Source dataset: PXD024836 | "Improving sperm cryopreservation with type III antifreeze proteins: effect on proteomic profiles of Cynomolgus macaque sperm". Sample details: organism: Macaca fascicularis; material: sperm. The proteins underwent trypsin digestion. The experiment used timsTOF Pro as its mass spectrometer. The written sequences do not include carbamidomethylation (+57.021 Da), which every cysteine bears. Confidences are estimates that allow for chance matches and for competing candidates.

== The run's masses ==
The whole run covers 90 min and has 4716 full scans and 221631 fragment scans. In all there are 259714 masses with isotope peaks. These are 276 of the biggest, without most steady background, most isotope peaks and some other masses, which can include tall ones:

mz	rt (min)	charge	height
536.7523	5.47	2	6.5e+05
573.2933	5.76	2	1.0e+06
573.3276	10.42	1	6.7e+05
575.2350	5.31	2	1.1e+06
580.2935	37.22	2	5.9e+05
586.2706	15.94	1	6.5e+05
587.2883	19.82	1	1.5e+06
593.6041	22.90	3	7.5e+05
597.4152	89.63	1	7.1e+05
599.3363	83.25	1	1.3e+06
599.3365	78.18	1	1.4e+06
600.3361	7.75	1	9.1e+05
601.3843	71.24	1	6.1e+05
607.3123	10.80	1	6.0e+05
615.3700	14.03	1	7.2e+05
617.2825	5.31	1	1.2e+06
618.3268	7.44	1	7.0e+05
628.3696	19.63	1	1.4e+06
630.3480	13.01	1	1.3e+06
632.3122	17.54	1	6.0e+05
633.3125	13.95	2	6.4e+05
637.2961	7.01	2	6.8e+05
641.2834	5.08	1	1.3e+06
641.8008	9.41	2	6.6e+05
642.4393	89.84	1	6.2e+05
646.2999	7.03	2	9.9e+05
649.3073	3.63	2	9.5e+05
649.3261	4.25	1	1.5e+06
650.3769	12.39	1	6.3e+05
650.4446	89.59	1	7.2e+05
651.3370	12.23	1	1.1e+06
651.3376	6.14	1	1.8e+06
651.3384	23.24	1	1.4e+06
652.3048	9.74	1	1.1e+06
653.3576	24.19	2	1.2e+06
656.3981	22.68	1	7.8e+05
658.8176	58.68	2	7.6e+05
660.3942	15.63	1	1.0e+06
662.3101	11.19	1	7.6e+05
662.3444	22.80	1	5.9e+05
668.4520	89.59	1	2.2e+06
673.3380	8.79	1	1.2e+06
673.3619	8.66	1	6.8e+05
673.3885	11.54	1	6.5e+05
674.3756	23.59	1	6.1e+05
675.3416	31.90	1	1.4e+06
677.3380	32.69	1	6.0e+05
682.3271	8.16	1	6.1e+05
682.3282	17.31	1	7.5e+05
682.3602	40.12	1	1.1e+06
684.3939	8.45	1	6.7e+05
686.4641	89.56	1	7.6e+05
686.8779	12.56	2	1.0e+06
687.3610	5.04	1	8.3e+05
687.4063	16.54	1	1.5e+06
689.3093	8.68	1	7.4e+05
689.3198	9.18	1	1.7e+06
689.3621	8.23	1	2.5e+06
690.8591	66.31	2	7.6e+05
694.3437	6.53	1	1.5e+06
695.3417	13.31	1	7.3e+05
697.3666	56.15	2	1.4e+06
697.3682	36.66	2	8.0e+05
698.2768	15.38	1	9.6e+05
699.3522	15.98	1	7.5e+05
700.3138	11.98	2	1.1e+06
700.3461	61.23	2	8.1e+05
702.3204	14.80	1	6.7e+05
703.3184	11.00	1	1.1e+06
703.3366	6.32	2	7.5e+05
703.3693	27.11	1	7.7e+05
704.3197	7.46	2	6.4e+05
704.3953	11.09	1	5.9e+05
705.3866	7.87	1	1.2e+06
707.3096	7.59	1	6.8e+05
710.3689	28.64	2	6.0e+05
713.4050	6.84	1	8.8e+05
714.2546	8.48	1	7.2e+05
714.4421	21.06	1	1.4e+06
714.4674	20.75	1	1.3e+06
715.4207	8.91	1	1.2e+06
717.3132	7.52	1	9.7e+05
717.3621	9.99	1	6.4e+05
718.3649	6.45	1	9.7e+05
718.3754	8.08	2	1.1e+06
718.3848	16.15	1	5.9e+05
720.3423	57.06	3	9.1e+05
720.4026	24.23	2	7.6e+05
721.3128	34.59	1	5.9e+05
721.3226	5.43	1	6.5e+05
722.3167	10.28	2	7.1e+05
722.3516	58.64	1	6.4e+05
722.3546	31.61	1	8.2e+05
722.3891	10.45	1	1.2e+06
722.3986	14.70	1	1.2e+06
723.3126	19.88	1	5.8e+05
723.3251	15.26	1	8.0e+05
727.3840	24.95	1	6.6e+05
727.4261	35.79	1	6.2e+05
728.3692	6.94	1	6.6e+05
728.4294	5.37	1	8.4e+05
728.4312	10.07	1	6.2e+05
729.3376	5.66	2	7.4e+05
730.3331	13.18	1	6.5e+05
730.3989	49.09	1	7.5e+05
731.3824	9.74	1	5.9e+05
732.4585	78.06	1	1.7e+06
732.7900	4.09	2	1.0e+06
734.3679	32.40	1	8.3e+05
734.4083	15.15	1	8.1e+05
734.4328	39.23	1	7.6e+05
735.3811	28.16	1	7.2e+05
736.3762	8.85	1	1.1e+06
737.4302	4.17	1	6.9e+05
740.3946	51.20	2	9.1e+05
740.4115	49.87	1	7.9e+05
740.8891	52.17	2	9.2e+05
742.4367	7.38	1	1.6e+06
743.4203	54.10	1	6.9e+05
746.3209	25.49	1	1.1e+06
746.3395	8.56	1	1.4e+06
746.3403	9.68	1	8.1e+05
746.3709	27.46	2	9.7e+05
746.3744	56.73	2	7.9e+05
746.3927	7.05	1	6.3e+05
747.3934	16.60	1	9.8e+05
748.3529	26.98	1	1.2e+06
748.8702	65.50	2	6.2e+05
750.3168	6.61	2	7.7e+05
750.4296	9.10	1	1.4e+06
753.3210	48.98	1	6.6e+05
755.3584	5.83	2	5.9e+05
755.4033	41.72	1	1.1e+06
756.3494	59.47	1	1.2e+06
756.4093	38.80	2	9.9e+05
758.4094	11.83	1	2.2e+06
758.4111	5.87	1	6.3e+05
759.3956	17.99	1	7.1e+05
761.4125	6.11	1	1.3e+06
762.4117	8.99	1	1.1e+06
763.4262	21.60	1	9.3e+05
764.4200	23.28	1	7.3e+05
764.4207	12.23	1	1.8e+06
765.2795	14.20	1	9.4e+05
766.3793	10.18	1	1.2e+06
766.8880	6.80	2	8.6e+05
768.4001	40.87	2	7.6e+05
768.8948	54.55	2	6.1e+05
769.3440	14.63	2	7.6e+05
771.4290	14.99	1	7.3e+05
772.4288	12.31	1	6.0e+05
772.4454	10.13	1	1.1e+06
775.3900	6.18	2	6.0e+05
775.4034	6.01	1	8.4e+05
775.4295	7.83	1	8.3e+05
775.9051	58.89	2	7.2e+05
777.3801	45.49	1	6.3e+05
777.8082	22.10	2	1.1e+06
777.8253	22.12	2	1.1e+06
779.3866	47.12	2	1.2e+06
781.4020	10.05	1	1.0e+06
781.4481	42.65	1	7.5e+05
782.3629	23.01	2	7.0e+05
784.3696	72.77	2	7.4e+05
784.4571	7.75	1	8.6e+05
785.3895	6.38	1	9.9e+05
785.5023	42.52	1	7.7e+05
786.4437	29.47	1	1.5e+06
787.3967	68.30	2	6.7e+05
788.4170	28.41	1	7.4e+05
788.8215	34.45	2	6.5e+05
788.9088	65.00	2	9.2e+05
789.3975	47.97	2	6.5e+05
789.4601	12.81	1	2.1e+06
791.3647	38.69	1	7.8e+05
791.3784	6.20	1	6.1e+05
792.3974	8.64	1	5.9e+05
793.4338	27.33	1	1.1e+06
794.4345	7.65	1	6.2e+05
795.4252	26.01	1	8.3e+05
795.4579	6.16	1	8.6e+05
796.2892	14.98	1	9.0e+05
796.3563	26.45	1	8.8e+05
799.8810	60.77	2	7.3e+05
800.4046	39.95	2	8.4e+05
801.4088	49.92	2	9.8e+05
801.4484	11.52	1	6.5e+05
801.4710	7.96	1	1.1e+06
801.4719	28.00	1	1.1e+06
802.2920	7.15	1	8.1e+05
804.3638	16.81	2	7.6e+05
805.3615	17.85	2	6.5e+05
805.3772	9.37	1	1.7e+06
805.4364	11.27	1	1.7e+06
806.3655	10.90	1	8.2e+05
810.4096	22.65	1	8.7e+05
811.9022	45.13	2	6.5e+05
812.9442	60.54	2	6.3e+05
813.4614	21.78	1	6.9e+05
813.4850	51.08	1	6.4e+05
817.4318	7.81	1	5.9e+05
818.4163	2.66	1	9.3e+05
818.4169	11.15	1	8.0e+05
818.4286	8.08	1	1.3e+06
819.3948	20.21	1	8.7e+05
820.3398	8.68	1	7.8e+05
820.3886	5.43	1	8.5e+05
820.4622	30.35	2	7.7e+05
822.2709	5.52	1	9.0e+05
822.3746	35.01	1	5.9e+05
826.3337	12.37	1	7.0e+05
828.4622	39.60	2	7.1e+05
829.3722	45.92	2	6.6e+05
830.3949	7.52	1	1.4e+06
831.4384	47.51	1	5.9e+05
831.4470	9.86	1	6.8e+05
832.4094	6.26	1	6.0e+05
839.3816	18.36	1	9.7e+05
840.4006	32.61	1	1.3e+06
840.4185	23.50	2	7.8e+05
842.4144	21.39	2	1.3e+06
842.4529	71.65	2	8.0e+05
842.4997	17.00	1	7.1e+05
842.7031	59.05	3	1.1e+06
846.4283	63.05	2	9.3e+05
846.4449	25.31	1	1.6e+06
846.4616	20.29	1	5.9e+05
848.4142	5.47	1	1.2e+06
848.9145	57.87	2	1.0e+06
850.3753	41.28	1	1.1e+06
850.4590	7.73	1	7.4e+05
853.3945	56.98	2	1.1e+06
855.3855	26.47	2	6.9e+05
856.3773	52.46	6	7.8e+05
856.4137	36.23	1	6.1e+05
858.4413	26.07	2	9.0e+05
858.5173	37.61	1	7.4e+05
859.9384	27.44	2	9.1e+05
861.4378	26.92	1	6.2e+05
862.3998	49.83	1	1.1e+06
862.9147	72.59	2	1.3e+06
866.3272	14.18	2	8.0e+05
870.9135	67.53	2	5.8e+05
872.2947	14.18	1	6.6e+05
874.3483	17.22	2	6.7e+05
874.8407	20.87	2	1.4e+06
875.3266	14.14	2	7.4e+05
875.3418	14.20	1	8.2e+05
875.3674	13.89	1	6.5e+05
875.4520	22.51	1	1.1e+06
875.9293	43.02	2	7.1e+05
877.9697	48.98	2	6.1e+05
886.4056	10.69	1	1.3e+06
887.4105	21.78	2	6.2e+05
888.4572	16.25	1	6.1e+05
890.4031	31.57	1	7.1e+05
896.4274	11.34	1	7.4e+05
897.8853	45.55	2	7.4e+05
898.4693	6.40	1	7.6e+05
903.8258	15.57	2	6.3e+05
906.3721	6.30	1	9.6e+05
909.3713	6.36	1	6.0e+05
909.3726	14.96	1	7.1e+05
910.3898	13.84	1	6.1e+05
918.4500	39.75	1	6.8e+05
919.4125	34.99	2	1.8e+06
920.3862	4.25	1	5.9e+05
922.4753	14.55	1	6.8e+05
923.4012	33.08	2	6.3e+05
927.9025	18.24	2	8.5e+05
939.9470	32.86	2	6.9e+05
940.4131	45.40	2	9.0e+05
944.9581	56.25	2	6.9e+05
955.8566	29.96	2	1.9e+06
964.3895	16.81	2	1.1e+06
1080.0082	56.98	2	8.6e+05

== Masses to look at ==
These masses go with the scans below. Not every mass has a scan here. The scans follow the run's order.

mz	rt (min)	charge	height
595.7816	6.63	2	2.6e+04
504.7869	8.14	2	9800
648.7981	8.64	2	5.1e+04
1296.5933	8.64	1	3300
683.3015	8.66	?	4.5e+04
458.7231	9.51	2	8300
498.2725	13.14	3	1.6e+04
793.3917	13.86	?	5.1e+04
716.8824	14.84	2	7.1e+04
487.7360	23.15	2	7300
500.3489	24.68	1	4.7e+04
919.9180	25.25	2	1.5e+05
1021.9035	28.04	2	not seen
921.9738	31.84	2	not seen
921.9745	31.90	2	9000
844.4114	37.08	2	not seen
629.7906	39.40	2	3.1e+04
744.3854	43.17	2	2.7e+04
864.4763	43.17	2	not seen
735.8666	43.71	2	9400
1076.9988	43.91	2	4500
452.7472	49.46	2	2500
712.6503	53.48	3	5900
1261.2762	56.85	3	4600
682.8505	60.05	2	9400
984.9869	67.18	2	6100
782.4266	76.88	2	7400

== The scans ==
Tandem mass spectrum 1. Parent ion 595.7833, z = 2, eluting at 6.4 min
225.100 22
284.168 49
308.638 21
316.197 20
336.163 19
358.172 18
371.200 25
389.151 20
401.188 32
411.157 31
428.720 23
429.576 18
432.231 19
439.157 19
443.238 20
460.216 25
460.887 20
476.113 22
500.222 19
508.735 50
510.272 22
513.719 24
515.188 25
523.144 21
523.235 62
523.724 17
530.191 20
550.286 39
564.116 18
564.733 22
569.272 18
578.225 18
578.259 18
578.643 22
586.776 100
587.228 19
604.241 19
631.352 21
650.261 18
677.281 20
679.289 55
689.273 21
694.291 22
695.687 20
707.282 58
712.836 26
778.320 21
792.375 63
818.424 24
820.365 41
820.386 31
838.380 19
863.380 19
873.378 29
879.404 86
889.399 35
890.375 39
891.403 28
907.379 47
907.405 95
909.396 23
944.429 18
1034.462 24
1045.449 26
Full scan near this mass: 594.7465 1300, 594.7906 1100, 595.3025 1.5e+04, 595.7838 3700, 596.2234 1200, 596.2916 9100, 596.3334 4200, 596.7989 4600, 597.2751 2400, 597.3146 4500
Shortlist: {"RNECFLSHK": "near certain, 98%"}
Marked peaks: 586.776 [precursor-H2O(2+)] | 907.405 [b7] | 879.404 [a7] | 792.375 [a6] | 707.282 [b5] | 679.289 [a5] | 508.735 [y8-H2O(2+)] | 284.168 [y2] | 890.375 [b7-NH3] | 889.399 [b7-H2O] | 820.386 [b6] | 371.200 [y3] | 1034.462 [y8] | 513.719 [b8-H2O(2+)] | 631.352 [y5] | 689.273 [b5-H2O]

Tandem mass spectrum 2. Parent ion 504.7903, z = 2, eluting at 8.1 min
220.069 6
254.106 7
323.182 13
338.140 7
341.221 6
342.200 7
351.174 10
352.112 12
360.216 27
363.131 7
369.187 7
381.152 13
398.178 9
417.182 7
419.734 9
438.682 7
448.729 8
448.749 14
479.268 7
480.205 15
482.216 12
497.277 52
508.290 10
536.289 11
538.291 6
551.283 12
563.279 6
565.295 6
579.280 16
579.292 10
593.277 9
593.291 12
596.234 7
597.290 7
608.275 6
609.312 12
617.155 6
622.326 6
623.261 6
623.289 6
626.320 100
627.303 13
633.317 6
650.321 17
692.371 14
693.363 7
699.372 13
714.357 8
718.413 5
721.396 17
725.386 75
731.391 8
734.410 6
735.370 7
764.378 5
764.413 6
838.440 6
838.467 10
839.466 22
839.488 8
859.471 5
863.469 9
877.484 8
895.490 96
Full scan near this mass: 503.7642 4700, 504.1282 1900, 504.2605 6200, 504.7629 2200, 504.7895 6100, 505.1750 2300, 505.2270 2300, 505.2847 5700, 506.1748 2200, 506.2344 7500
Shortlist: {"IGLVEHGGVK": "near certain, 99%"}
Marked peaks: 626.320 [y6] | 895.490 [y9] | 725.386 [y7] | 497.277 [y5] | 360.216 [y4] | 838.467 [y8] | 351.174 [internal HGGV] | 419.734 [y8(2+)] | 877.484 [y9-H2O] | 342.200 [internal LVE]

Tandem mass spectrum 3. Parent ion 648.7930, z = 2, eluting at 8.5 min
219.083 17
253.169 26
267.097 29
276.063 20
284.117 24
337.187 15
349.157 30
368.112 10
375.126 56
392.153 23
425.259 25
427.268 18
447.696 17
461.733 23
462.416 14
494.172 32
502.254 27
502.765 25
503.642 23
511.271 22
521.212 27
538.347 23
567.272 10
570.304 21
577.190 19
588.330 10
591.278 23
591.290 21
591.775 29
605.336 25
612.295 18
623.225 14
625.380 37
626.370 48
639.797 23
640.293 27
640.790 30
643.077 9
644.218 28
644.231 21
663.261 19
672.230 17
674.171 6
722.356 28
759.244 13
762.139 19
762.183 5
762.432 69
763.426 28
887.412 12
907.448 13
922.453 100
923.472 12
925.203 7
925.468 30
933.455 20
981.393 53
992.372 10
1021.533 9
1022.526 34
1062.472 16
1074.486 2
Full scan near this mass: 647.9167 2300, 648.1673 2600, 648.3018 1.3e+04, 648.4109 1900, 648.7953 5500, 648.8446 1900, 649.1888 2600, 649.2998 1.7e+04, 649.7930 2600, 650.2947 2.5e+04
Shortlist: {"DCVCHSLHLR": "near certain, 99%"}
Marked peaks: 922.453 [y7] | 762.432 [y6] | 375.126 [b3] | 625.380 [y5] | 640.790 [precursor-NH3(2+) iso1] | 502.254 [y8-H2O(2+)] | 640.293 [precursor-NH3(2+)] | 425.259 [y3] | 502.765 [y8-NH3(2+)] | 639.797 [precursor-H2O(2+)] | 461.733 [y7(2+)] | 538.347 [y4] | 511.271 [y8(2+)] | 591.290 [y9(2+)] | 276.063 [b2] | 672.230 [b5] | 759.244 [b6] | 1021.533 [y8]

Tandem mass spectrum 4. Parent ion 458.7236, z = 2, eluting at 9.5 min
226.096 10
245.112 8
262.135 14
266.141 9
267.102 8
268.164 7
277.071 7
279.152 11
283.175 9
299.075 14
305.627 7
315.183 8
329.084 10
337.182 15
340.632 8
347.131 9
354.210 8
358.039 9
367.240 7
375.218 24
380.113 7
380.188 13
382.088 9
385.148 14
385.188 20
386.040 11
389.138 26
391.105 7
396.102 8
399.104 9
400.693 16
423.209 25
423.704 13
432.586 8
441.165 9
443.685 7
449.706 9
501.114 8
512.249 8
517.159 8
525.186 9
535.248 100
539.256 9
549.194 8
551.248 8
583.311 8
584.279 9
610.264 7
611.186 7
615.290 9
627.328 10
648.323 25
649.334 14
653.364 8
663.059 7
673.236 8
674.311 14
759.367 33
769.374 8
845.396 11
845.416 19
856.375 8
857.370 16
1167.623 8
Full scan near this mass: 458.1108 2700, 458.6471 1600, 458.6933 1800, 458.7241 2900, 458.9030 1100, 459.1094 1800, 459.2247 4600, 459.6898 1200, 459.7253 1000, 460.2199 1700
Shortlist: {"ANT(-18.01)LCIDK": "very likely, 85%"}
Marked peaks: 535.248 [y4] | 423.209 [y7(2+)] | 648.323 [y5] | 375.218 [y3] | 845.416 [y7] | 262.135 [y2] | 245.112 [y2-NH3]

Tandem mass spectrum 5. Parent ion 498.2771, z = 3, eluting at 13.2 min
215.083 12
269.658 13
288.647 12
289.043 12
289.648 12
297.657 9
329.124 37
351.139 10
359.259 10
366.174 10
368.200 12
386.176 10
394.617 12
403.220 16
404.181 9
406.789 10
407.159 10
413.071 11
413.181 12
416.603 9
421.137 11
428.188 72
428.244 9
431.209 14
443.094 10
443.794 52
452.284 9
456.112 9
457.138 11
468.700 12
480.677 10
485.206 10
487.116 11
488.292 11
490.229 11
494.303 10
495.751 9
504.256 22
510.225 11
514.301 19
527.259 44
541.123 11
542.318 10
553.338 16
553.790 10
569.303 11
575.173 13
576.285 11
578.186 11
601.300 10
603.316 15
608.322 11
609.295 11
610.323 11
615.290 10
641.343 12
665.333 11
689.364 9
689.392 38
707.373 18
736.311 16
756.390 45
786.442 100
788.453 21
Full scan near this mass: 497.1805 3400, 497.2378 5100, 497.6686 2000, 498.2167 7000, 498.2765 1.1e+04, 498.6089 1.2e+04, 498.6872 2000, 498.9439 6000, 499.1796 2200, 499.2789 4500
Shortlist: {"HSSGKPIPACVVLK": "likely, 70%"}
Marked peaks: 786.442 [y7] | 428.188 [internal PACV] | 527.259 [internal PACVV] | 689.392 [y6] | 329.124 [internal PAC] | 707.373 [b7] | 288.647 [b6-H2O(2+)] | 576.285 [b6-H2O] | 351.139 [b4-H2O] | 359.259 [y3] | 689.364 [b7-H2O]

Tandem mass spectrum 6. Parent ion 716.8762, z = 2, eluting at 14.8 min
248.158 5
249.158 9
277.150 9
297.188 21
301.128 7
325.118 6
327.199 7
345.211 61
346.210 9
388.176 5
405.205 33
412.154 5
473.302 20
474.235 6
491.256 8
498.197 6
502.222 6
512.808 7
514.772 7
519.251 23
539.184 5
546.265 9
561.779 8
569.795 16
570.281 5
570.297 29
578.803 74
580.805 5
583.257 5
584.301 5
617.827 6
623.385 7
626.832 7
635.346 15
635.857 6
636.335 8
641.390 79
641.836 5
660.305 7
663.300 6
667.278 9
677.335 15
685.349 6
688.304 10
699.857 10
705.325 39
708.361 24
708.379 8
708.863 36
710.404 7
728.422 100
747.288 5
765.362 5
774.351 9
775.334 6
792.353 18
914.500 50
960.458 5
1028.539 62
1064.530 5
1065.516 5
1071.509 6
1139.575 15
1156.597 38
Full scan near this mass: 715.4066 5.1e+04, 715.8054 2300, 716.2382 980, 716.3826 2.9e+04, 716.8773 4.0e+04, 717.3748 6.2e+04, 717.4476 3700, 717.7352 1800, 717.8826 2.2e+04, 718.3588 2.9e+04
Shortlist: {"YLQNWSPAKPTK": "near certain, 99%"}
Marked peaks: 728.422 [y7] | 641.390 [y6] | 578.803 [y10(2+)] | 1028.539 [y9] | 345.211 [y3] | 914.500 [y8] | 705.325 [b5] | 1156.597 [y10] | 708.863 [precursor-NH3(2+) iso1] | 405.205 [b3] | 570.297 [y10-NH3(2+)] | 708.361 [precursor-NH3(2+)] | 519.251 [b4] | 297.188 [internal PAK] | 473.302 [y4] | 792.353 [b6] | 569.795 [y10-H2O(2+)] | 635.346 [y11(2+)] | 1139.575 [y10-NH3] | 677.335 [a5] | 688.304 [b5-NH3] | 774.351 [b6-H2O] | 249.158 [a2] | 277.150 [b2] | 491.256 [a4] | 514.772 [y9(2+)] | 710.404 [y7-H2O] | 623.385 [y6-H2O] | 301.128 [internal NW] | 327.199 [y3-H2O] | 626.832 [y11-NH3(2+)] | 502.222 [b4-NH3] | 1071.509 [b9-NH3] | 775.334 [b6-NH3] | 960.458 [b8] | 248.158 [y2] | 584.301 [b10-H2O(2+)] | 388.176 [b3-NH3]

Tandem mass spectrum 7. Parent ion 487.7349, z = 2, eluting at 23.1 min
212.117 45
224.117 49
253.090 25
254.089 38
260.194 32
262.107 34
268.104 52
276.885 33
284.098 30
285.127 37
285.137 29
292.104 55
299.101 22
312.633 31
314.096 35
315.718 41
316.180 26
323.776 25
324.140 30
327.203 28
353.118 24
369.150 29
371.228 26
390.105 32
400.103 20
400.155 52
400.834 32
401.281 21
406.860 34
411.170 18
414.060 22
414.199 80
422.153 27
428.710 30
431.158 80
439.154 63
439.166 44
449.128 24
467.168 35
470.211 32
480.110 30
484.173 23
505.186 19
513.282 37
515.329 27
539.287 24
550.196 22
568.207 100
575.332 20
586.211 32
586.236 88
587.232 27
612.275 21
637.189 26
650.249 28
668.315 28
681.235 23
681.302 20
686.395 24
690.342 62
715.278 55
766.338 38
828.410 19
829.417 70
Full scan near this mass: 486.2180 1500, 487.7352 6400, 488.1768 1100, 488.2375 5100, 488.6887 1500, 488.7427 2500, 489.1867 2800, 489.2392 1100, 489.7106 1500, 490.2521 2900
Shortlist: {"FHDWELK": "very likely, 90%"}
Marked peaks: 586.236 [b4] | 414.199 [y6(2+)] | 690.342 [y5] | 715.278 [b5] | 400.155 [b3] | 260.194 [y2] | 285.137 [b2] | 371.228 [y3-H2O]

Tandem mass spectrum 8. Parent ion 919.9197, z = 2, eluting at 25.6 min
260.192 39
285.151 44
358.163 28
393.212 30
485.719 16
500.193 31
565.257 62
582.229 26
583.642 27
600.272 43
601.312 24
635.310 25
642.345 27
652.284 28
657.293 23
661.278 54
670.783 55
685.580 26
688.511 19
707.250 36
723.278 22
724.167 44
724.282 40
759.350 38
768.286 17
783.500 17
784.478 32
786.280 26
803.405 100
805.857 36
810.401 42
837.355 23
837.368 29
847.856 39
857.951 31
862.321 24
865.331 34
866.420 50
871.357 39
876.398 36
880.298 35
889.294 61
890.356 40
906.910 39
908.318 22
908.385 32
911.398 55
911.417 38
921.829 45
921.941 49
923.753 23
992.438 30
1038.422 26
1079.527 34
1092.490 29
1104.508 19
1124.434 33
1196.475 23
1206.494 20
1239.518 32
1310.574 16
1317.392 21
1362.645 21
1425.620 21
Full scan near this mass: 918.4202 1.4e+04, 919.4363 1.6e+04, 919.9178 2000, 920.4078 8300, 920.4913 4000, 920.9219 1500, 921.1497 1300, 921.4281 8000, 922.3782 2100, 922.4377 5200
Shortlist: {"AEITNACFEPANQM(+15.99)VK": "toss-up, 60%"}
Marked peaks: 803.405 [y7] | 890.356 [b8-NH3] | 911.417 [precursor-NH3(2+)] | 1079.527 [y9] | 1239.518 [y10] | 393.212 [y3] | 635.310 [y5] | 1310.574 [y11]

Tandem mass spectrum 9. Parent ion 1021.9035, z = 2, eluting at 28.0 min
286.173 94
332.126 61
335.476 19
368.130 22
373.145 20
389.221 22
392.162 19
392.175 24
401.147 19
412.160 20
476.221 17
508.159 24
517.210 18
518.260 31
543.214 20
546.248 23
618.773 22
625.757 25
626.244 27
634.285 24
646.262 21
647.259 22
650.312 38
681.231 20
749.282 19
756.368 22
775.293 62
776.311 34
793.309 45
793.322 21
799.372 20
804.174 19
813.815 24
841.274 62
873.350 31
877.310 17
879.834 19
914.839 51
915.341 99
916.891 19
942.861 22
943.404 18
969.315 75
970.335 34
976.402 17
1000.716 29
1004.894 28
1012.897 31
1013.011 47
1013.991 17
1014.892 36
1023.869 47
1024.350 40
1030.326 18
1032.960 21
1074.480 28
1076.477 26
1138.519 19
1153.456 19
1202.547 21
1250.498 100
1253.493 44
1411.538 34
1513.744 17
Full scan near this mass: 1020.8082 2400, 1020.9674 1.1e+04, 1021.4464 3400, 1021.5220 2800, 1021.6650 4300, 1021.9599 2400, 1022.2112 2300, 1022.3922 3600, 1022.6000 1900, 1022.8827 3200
Shortlist: {"TIAMESCPALQCCEGCR": "near certain, 99%"}
Marked peaks: 1250.498 [y10] | 915.341 [y15(2+) iso1] | 286.173 [b3] | 969.315 [y7] | 775.293 [b7-H2O] | 841.274 [y6] | 332.126 [internal AME] | 914.839 [y15(2+)] | 1012.897 [precursor-H2O(2+)] | 518.260 [a5] | 1074.480 [b10] | 625.757 [y10(2+)] | 813.815 [y13(2+)] | 392.175 [y3] | 546.248 [b5] | 793.322 [b7] | 1202.547 [b11] | 681.231 [y5] | 749.282 [y12(2+)] | 1153.456 [y9] | 943.404 [b9-H2O]

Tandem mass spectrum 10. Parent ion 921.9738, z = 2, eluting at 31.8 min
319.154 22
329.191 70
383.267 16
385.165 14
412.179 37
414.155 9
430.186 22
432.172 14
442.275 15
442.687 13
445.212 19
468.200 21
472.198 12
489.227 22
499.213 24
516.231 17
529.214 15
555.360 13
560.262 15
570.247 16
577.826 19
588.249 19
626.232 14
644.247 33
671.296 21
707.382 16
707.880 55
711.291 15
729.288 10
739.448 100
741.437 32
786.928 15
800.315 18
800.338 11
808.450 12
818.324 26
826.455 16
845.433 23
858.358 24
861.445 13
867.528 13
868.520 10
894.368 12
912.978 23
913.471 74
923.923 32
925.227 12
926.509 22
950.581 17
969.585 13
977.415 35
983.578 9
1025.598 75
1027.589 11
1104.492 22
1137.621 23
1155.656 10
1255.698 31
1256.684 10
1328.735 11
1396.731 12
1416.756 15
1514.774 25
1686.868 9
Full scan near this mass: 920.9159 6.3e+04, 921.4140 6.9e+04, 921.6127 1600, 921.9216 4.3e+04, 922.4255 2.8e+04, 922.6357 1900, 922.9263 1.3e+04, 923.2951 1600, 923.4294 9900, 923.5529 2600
Shortlist: {"GVDSASATEGTKPSLLPGR": "near certain, 99%"}
Marked peaks: 739.448 [y7] | 1025.598 [y10] | 913.471 [precursor-NH3(2+)] | 329.191 [y3] | 412.179 [b5-H2O] | 1255.698 [y12] | 1514.774 [b16] | 499.213 [b6-H2O] | 912.978 [precursor-H2O(2+)] | 1137.621 [y11-NH3] | 1104.492 [b12] | 430.186 [b5] | 671.296 [b8-H2O] | 588.249 [b7] | 577.826 [y11(2+)] | 950.581 [y9-H2O] | 570.247 [b7-H2O] | 707.382 [y14(2+)] | 442.275 [y4] | 560.262 [a7] | 555.360 [y5] | 867.528 [y8] | 1396.731 [y14-NH3] | 800.338 [b9-H2O] | 1686.868 [y17]

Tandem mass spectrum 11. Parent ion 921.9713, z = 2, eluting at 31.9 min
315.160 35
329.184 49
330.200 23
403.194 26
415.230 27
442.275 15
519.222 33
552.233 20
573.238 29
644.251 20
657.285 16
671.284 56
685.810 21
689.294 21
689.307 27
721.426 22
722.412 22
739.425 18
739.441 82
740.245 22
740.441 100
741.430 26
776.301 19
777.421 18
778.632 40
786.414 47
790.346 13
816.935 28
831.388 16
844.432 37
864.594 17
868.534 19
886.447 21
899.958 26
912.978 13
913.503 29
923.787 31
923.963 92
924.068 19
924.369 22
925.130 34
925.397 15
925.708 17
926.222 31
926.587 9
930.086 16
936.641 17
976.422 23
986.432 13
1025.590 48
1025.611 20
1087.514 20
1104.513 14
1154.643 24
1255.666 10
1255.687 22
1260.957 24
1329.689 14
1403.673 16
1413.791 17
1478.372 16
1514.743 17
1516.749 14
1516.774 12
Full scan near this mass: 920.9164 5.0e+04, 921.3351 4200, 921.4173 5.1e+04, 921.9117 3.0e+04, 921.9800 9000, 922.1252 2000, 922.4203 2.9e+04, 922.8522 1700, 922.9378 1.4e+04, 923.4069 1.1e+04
Same precursor as scan 10 and at about the same time. The peaks in common include scan 10's b12, b16, y4, y7, y10 and y12.
Shortlist: {"GVDSASATEGTKPSLLPGR": "near certain, 99%"}
Marked peaks: 739.441 [y7] | 671.284 [b8-H2O] | 786.414 [y16(2+)] | 689.307 [b8] | 1154.643 [y11] | 976.422 [b11] | 722.412 [y7-NH3] | 1255.687 [y12] | 721.426 [y7-H2O] | 1025.611 [y10] | 777.421 [y16-H2O(2+)] | 1514.743 [b16] | 1413.791 [y14] | 442.275 [y4] | 1104.513 [b12] | 912.978 [precursor-H2O(2+)]

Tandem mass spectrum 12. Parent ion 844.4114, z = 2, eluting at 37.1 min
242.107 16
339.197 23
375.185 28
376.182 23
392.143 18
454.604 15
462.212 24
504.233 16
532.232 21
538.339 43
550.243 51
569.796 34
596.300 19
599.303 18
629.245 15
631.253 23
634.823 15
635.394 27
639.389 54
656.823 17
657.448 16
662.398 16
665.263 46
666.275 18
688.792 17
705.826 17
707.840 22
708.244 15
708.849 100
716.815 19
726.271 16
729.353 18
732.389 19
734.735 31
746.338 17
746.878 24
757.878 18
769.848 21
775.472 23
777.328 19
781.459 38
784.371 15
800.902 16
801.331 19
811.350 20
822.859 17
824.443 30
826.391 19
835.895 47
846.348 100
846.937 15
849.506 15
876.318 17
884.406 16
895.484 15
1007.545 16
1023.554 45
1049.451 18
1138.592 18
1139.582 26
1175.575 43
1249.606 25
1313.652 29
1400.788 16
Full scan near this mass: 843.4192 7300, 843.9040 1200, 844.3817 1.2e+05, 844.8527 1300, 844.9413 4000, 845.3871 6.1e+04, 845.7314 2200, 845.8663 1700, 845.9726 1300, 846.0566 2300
Shortlist: {"SSVFEDQNAATHLIR": "likely, 70%"}
Marked peaks: 639.389 [y5] | 550.243 [b5] | 835.895 [precursor-NH3(2+)] | 665.263 [b6] | 1023.554 [y9] | 538.339 [y4] | 781.459 [y7] | 569.796 [y10(2+)] | 1249.606 [y11-H2O] | 376.182 [internal VFE] | 707.840 [y12(2+)] | 532.232 [b5-H2O] | 392.143 [internal FED] | 1049.451 [b10] | 1138.592 [y10] | 800.902 [y14(2+)] | 895.484 [y8]

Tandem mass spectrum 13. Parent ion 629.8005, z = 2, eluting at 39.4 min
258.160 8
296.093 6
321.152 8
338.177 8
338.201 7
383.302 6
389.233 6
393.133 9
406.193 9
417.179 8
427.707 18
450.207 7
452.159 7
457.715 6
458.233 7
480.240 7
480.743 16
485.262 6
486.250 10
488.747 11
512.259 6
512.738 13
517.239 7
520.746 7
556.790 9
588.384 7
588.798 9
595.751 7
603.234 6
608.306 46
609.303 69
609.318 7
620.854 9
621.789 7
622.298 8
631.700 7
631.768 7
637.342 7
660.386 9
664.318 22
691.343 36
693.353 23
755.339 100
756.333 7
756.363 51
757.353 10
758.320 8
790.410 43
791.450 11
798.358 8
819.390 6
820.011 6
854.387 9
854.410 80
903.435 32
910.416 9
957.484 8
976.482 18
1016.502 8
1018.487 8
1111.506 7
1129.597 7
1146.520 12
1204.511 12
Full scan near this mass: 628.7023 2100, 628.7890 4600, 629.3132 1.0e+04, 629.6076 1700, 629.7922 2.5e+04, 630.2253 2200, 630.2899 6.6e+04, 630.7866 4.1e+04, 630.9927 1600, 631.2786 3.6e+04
Shortlist: {"FAWVM(+15.99)GVNYR": "near certain, 99%"}
Marked peaks: 755.339 [y6] | 854.410 [y7] | 608.306 [y5] | 790.410 [y7-CH4SO] | 691.343 [y6-CH4SO] | 976.482 [y8-CH4SO] | 427.707 [y7(2+)] | 488.747 [y8-CH4SO(2+)] | 338.177 [y2] | 321.152 [y2-NH3] | 520.746 [y8(2+)]

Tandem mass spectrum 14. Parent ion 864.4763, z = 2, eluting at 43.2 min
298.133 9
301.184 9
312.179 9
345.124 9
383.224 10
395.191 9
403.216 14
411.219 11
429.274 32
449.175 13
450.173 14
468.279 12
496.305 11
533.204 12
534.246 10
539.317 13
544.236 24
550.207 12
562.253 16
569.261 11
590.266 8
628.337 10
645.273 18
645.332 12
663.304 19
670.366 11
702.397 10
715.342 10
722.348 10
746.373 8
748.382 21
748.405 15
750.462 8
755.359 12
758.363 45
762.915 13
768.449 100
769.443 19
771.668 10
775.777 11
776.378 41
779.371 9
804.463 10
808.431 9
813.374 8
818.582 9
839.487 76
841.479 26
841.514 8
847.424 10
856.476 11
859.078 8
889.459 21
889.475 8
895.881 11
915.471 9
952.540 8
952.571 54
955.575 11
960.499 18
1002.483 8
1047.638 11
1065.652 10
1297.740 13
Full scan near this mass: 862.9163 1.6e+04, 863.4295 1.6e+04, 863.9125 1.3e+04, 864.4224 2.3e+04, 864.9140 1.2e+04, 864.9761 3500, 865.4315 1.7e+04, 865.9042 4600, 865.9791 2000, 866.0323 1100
Shortlist: {"LTSEMTLLAPEIKPGK": "near certain, 99%"}
Marked peaks: 768.449 [y7] | 839.487 [y8] | 952.571 [y9] | 758.363 [b7-H2O] | 776.378 [b7] | 429.274 [y4] | 544.236 [b5-H2O] | 748.382 [a7] | 663.304 [b6] | 645.273 [b6-H2O] | 960.499 [b9] | 562.253 [b5] | 748.405 [y14-H2O(2+)] | 762.915 [b14(2+)] | 1297.740 [y12] | 468.279 [y9-NH3(2+)] | 1047.638 [y10-H2O] | 411.219 [internal LAPE] | 1065.652 [y10] | 301.184 [y3] | 889.475 [b8]

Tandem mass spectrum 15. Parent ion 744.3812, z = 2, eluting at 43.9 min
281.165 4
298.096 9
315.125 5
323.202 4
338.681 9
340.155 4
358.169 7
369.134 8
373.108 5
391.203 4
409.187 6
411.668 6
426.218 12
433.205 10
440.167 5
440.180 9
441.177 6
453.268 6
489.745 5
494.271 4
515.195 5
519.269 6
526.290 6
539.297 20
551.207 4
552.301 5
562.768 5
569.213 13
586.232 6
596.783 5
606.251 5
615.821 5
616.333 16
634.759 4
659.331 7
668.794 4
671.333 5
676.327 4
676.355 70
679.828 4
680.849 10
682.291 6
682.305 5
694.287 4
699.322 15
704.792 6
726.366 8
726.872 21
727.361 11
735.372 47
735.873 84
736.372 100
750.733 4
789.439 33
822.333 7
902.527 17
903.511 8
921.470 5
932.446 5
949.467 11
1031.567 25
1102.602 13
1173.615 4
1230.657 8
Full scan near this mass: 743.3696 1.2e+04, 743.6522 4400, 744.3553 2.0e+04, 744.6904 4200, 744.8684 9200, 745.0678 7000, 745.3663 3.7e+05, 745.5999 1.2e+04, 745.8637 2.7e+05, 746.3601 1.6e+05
Shortlist: {"QEGAAELIHLNHR": "near certain, 99%"}
Marked peaks: 736.372 [precursor-NH3(2+) iso1] | 735.873 [precursor-NH3(2+)] | 676.355 [y5] | 735.372 [precursor-H2O(2+)] | 789.439 [y6] | 1031.567 [y8] | 539.297 [y4] | 902.527 [y7] | 699.322 [b7] | 569.213 [b6-NH3] | 1102.602 [y9] | 426.218 [y3] | 949.467 [b9] | 298.096 [b3-NH3] | 440.180 [b5-NH3] | 369.134 [b4-NH3] | 1230.657 [y11] | 659.331 [y5-NH3] | 409.187 [y3-NH3] | 586.232 [b6] | 315.125 [b3] | 615.821 [y11(2+)] | 932.446 [b9-NH3] | 671.333 [a7] | 682.305 [b7-NH3] | 921.470 [a9] | 1173.615 [y10]

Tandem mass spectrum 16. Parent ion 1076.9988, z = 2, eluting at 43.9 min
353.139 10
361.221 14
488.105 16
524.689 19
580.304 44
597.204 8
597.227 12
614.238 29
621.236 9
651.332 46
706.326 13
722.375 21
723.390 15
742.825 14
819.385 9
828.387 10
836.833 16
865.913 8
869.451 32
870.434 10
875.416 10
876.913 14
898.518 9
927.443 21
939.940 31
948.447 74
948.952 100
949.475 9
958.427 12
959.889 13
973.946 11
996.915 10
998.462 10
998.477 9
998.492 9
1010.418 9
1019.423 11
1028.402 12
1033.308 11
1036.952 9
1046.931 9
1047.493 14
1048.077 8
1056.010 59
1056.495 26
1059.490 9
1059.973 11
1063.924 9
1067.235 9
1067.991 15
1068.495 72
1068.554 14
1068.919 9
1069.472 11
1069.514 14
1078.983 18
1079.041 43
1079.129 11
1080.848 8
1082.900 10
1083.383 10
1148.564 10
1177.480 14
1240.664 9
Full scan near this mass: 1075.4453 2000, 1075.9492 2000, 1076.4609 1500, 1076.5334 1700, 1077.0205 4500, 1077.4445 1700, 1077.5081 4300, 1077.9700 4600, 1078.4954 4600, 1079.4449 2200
Shortlist: {"QEPGSNEEIK(+43.01)EFAAGYNVK": "toss-up, 40%"}
Marked peaks: 948.952 [y17(2+) iso1] | 948.447 [y17(2+)] | 1068.495 [precursor-NH3(2+)] | 651.332 [y6] | 580.304 [y5] | 869.451 [y8] | 939.940 [y17-NH3(2+)] | 614.238 [internal PGSNEE] | 722.375 [y7] | 1067.991 [precursor-H2O(2+)] | 742.825 [b13-H2O(2+)] | 819.385 [y14-NH3(2+)] | 998.492 [y9]

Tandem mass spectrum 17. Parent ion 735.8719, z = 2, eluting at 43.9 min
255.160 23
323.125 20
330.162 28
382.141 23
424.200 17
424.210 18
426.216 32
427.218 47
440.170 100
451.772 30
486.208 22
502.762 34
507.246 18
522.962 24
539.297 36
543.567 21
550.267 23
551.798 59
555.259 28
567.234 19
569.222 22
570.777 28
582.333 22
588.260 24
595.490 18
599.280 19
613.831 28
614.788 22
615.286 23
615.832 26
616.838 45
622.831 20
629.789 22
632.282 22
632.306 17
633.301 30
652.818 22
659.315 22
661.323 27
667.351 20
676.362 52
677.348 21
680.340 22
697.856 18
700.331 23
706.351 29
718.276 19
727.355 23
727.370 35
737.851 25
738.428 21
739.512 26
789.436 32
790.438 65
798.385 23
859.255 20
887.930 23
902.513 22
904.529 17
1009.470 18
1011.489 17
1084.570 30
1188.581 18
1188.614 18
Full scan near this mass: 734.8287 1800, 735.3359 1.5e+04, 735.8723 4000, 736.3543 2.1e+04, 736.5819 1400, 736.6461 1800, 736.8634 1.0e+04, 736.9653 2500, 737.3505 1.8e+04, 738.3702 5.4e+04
Against scan 15, the neutral mass is about 17.02 Da lighter. Shared peaks include that scan's y3, y4, y5, y6, y7 and y11(2+). Moved by the same mass: that scan's b6 to 569.222.
Shortlist: {"(-17.03)-QEGAAELIHLNHR": "near certain, 99%"}
Marked peaks: 440.170 [b5] | 551.798 [y9(2+)] | 676.362 [y5] | 539.297 [y4] | 727.370 [precursor-NH3(2+)] | 789.436 [y6] | 426.216 [y3] | 451.772 [y7(2+)] | 1084.570 [y9-H2O] | 615.832 [y11(2+)] | 569.222 [b6] | 680.340 [y12(2+)] | 902.513 [y7]

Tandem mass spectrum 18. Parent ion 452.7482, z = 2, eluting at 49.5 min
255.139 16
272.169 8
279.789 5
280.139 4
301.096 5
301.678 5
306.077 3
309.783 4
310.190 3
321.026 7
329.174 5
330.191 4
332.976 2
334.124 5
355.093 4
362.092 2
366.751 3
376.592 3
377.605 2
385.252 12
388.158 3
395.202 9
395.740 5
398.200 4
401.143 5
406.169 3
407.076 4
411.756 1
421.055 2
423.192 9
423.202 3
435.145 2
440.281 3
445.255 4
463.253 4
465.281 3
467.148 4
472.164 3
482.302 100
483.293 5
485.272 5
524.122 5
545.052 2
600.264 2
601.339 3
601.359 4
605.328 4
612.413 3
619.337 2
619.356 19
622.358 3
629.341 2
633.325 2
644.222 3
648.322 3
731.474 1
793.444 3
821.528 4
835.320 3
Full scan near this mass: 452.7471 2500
Shortlist: {"DGLHPLPR": "very likely, 95%"}
Marked peaks: 482.302 [y4] | 619.356 [y5] | 255.139 [y2-NH3] | 385.252 [y3] | 395.202 [a4] | 272.169 [y2] | 301.678 [y5-NH3(2+)] | 423.202 [b4] | 465.281 [y4-NH3] | 310.190 [y5(2+)] | 633.325 [b6]

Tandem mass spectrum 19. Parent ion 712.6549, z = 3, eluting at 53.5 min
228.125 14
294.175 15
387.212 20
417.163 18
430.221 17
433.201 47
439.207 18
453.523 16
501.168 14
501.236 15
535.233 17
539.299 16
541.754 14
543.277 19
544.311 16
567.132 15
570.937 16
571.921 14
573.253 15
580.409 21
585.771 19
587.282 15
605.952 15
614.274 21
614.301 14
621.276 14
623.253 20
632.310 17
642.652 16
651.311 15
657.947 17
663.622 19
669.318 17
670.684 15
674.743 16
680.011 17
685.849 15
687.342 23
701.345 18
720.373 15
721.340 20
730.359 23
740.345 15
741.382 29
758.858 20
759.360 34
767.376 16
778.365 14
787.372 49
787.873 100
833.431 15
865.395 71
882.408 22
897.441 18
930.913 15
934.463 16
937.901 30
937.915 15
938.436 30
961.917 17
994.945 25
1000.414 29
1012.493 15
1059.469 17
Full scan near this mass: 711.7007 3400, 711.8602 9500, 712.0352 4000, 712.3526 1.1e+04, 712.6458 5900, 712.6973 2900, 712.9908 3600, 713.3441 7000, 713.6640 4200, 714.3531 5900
Shortlist: {"FN(+0.98)NWGGSLSLGHPFGATGCR": "long shot, 20%", "FNN(+0.98)WGGSLSLGHPFGATGCR": "long shot, 10%"}
Marked peaks, taking the likeliest candidate: 865.395 [y8] | 787.372 [y16(2+)] | 433.201 [y8(2+)] | 759.360 [y15(2+) iso1] | 994.945 [y19(2+)] | 730.359 [y14(2+)] | 721.340 [y14-H2O(2+)] | 758.858 [y15(2+)] | 439.207 [internal GHPF] | 1059.469 [y10] | 587.282 [y17(3+)] | 778.365 [b15-NH3(2+)] | 621.276 [y6]

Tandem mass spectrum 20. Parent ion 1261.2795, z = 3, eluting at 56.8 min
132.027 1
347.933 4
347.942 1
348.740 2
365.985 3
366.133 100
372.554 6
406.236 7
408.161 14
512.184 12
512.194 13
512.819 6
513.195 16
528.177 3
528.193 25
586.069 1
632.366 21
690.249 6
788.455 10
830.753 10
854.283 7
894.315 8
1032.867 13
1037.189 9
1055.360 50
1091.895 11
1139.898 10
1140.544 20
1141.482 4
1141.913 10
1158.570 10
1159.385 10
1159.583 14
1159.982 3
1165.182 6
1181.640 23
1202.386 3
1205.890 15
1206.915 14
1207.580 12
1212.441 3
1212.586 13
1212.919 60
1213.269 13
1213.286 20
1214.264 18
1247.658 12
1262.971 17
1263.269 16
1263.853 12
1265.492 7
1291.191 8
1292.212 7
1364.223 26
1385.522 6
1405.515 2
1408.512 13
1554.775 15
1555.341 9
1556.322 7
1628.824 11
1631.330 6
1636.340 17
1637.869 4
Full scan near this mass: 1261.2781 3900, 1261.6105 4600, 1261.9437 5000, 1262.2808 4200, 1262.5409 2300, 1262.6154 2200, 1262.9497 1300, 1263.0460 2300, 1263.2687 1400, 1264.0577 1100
Shortlist: unassigned

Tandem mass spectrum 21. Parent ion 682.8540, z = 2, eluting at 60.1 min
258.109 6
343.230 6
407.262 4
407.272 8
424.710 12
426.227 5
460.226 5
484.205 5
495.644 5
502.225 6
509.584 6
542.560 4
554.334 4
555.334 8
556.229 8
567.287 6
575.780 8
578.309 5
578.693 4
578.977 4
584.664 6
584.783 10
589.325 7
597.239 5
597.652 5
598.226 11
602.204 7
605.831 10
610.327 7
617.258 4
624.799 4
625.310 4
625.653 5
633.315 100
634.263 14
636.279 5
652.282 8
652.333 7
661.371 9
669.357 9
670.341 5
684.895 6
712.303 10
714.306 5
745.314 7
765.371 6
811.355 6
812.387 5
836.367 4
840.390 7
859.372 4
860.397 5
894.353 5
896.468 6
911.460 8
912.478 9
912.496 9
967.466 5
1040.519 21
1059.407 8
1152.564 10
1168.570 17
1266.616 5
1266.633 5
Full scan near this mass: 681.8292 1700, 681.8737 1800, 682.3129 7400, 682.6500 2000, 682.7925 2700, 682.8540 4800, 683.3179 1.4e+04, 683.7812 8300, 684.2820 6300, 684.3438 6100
Shortlist: {"VPQEELDFFLK": "near certain, 99%"}
Marked peaks: 633.315 [y10(2+)] | 1040.519 [y8] | 1168.570 [y9] | 584.783 [y9(2+)] | 669.357 [y5] | 575.780 [y9-H2O(2+)] | 652.333 [y5-NH3] | 624.799 [y10-NH3(2+)] | 554.334 [y4] | 407.262 [y3]

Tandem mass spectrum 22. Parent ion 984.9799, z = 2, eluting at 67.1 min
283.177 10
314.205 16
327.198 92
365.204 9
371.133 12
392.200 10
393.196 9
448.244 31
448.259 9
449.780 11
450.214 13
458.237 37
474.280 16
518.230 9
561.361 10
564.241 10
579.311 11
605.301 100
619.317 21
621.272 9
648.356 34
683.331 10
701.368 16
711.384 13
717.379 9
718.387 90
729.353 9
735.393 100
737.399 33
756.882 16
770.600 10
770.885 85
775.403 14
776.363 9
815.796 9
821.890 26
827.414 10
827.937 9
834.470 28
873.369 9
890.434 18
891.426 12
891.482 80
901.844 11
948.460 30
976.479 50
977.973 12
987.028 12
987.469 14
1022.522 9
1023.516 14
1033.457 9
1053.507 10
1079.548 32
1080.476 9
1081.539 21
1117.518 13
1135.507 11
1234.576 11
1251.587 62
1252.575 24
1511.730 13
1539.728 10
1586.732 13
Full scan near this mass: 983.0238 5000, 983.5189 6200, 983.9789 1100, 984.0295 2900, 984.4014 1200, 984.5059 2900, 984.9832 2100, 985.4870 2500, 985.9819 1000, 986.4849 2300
Shortlist: {"NVIMFLGDGMGVSTVTATR": "very likely, 90%"}
Marked peaks: 735.393 [y7] | 605.301 [b5] | 327.198 [b3] | 718.387 [b6] | 891.482 [y9] | 1251.587 [y13] | 976.479 [precursor-NH3(2+)] | 458.237 [b4] | 648.356 [y6] | 1079.548 [y11] | 448.244 [y4] | 834.470 [y8] | 821.890 [y16(2+)] | 890.434 [b8] | 701.368 [b6-NH3] | 775.403 [b7] | 1117.518 [b11-H2O] | 1511.730 [y15] | 1135.507 [b11] | 1234.576 [b12] | 717.379 [y7-H2O] | 1022.522 [y10]

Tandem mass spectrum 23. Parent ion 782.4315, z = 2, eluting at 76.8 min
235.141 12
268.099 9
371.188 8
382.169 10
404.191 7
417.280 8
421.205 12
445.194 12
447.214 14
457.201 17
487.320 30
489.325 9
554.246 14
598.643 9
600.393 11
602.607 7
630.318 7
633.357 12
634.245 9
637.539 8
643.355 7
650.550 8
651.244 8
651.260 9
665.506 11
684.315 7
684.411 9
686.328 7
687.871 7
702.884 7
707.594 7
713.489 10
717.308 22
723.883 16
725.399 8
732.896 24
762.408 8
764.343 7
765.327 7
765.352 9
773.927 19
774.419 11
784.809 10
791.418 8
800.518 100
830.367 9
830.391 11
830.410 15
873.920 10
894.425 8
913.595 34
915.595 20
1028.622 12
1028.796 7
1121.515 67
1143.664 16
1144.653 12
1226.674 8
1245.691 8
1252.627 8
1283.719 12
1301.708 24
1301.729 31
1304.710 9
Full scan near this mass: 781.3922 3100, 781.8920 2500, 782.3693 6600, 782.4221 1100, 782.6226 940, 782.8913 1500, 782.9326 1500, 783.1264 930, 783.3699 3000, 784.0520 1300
Shortlist: {"VYGTDDISLLNLLK": "near certain, 99%"}
Marked peaks: 800.518 [y7] | 913.595 [y8] | 1301.729 [y12] | 487.320 [y4] | 732.896 [y13(2+)] | 773.927 [precursor-NH3(2+)] | 1143.664 [y10] | 723.883 [y13-H2O(2+)] | 1028.622 [y9] | 421.205 [b4] | 235.141 [a2] | 1283.719 [y12-H2O] | 713.489 [y6] | 651.260 [b6] | 764.343 [b7]

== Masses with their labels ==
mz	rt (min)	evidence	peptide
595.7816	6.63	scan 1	RNECFLSHK
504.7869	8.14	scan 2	IGLVEHGGVK
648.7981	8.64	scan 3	DCVCHSLHLR
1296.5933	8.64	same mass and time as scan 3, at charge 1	DCVCHSLHLR
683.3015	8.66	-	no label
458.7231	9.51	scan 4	ANT(-18.01)LCIDK
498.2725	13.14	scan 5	HSSGKPIPACVVLK (uncertain)
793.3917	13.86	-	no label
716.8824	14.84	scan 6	YLQNWSPAKPTK
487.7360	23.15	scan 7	FHDWELK
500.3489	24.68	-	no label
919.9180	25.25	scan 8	AEITNACFEPANQM(+15.99)VK (uncertain)
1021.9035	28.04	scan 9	TIAMESCPALQCCEGCR
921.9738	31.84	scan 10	GVDSASATEGTKPSLLPGR
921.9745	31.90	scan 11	GVDSASATEGTKPSLLPGR
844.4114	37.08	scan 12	SSVFEDQNAATHLIR (uncertain)
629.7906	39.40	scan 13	FAWVM(+15.99)GVNYR
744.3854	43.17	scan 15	QEGAAELIHLNHR
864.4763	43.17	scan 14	LTSEMTLLAPEIKPGK
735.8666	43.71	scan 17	(-17.03)-QEGAAELIHLNHR
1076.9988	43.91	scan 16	QEPGSNEEIK(+43.01)EFAAGYNVK (only a guess)
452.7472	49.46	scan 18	DGLHPLPR
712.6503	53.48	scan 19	FN(+0.98)NWGGSLSLGHPFGATGCR (only a guess)
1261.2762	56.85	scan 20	no label
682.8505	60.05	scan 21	VPQEELDFFLK
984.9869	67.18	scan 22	NVIMFLGDGMGVSTVTATR
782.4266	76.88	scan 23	VYGTDDISLLNLLK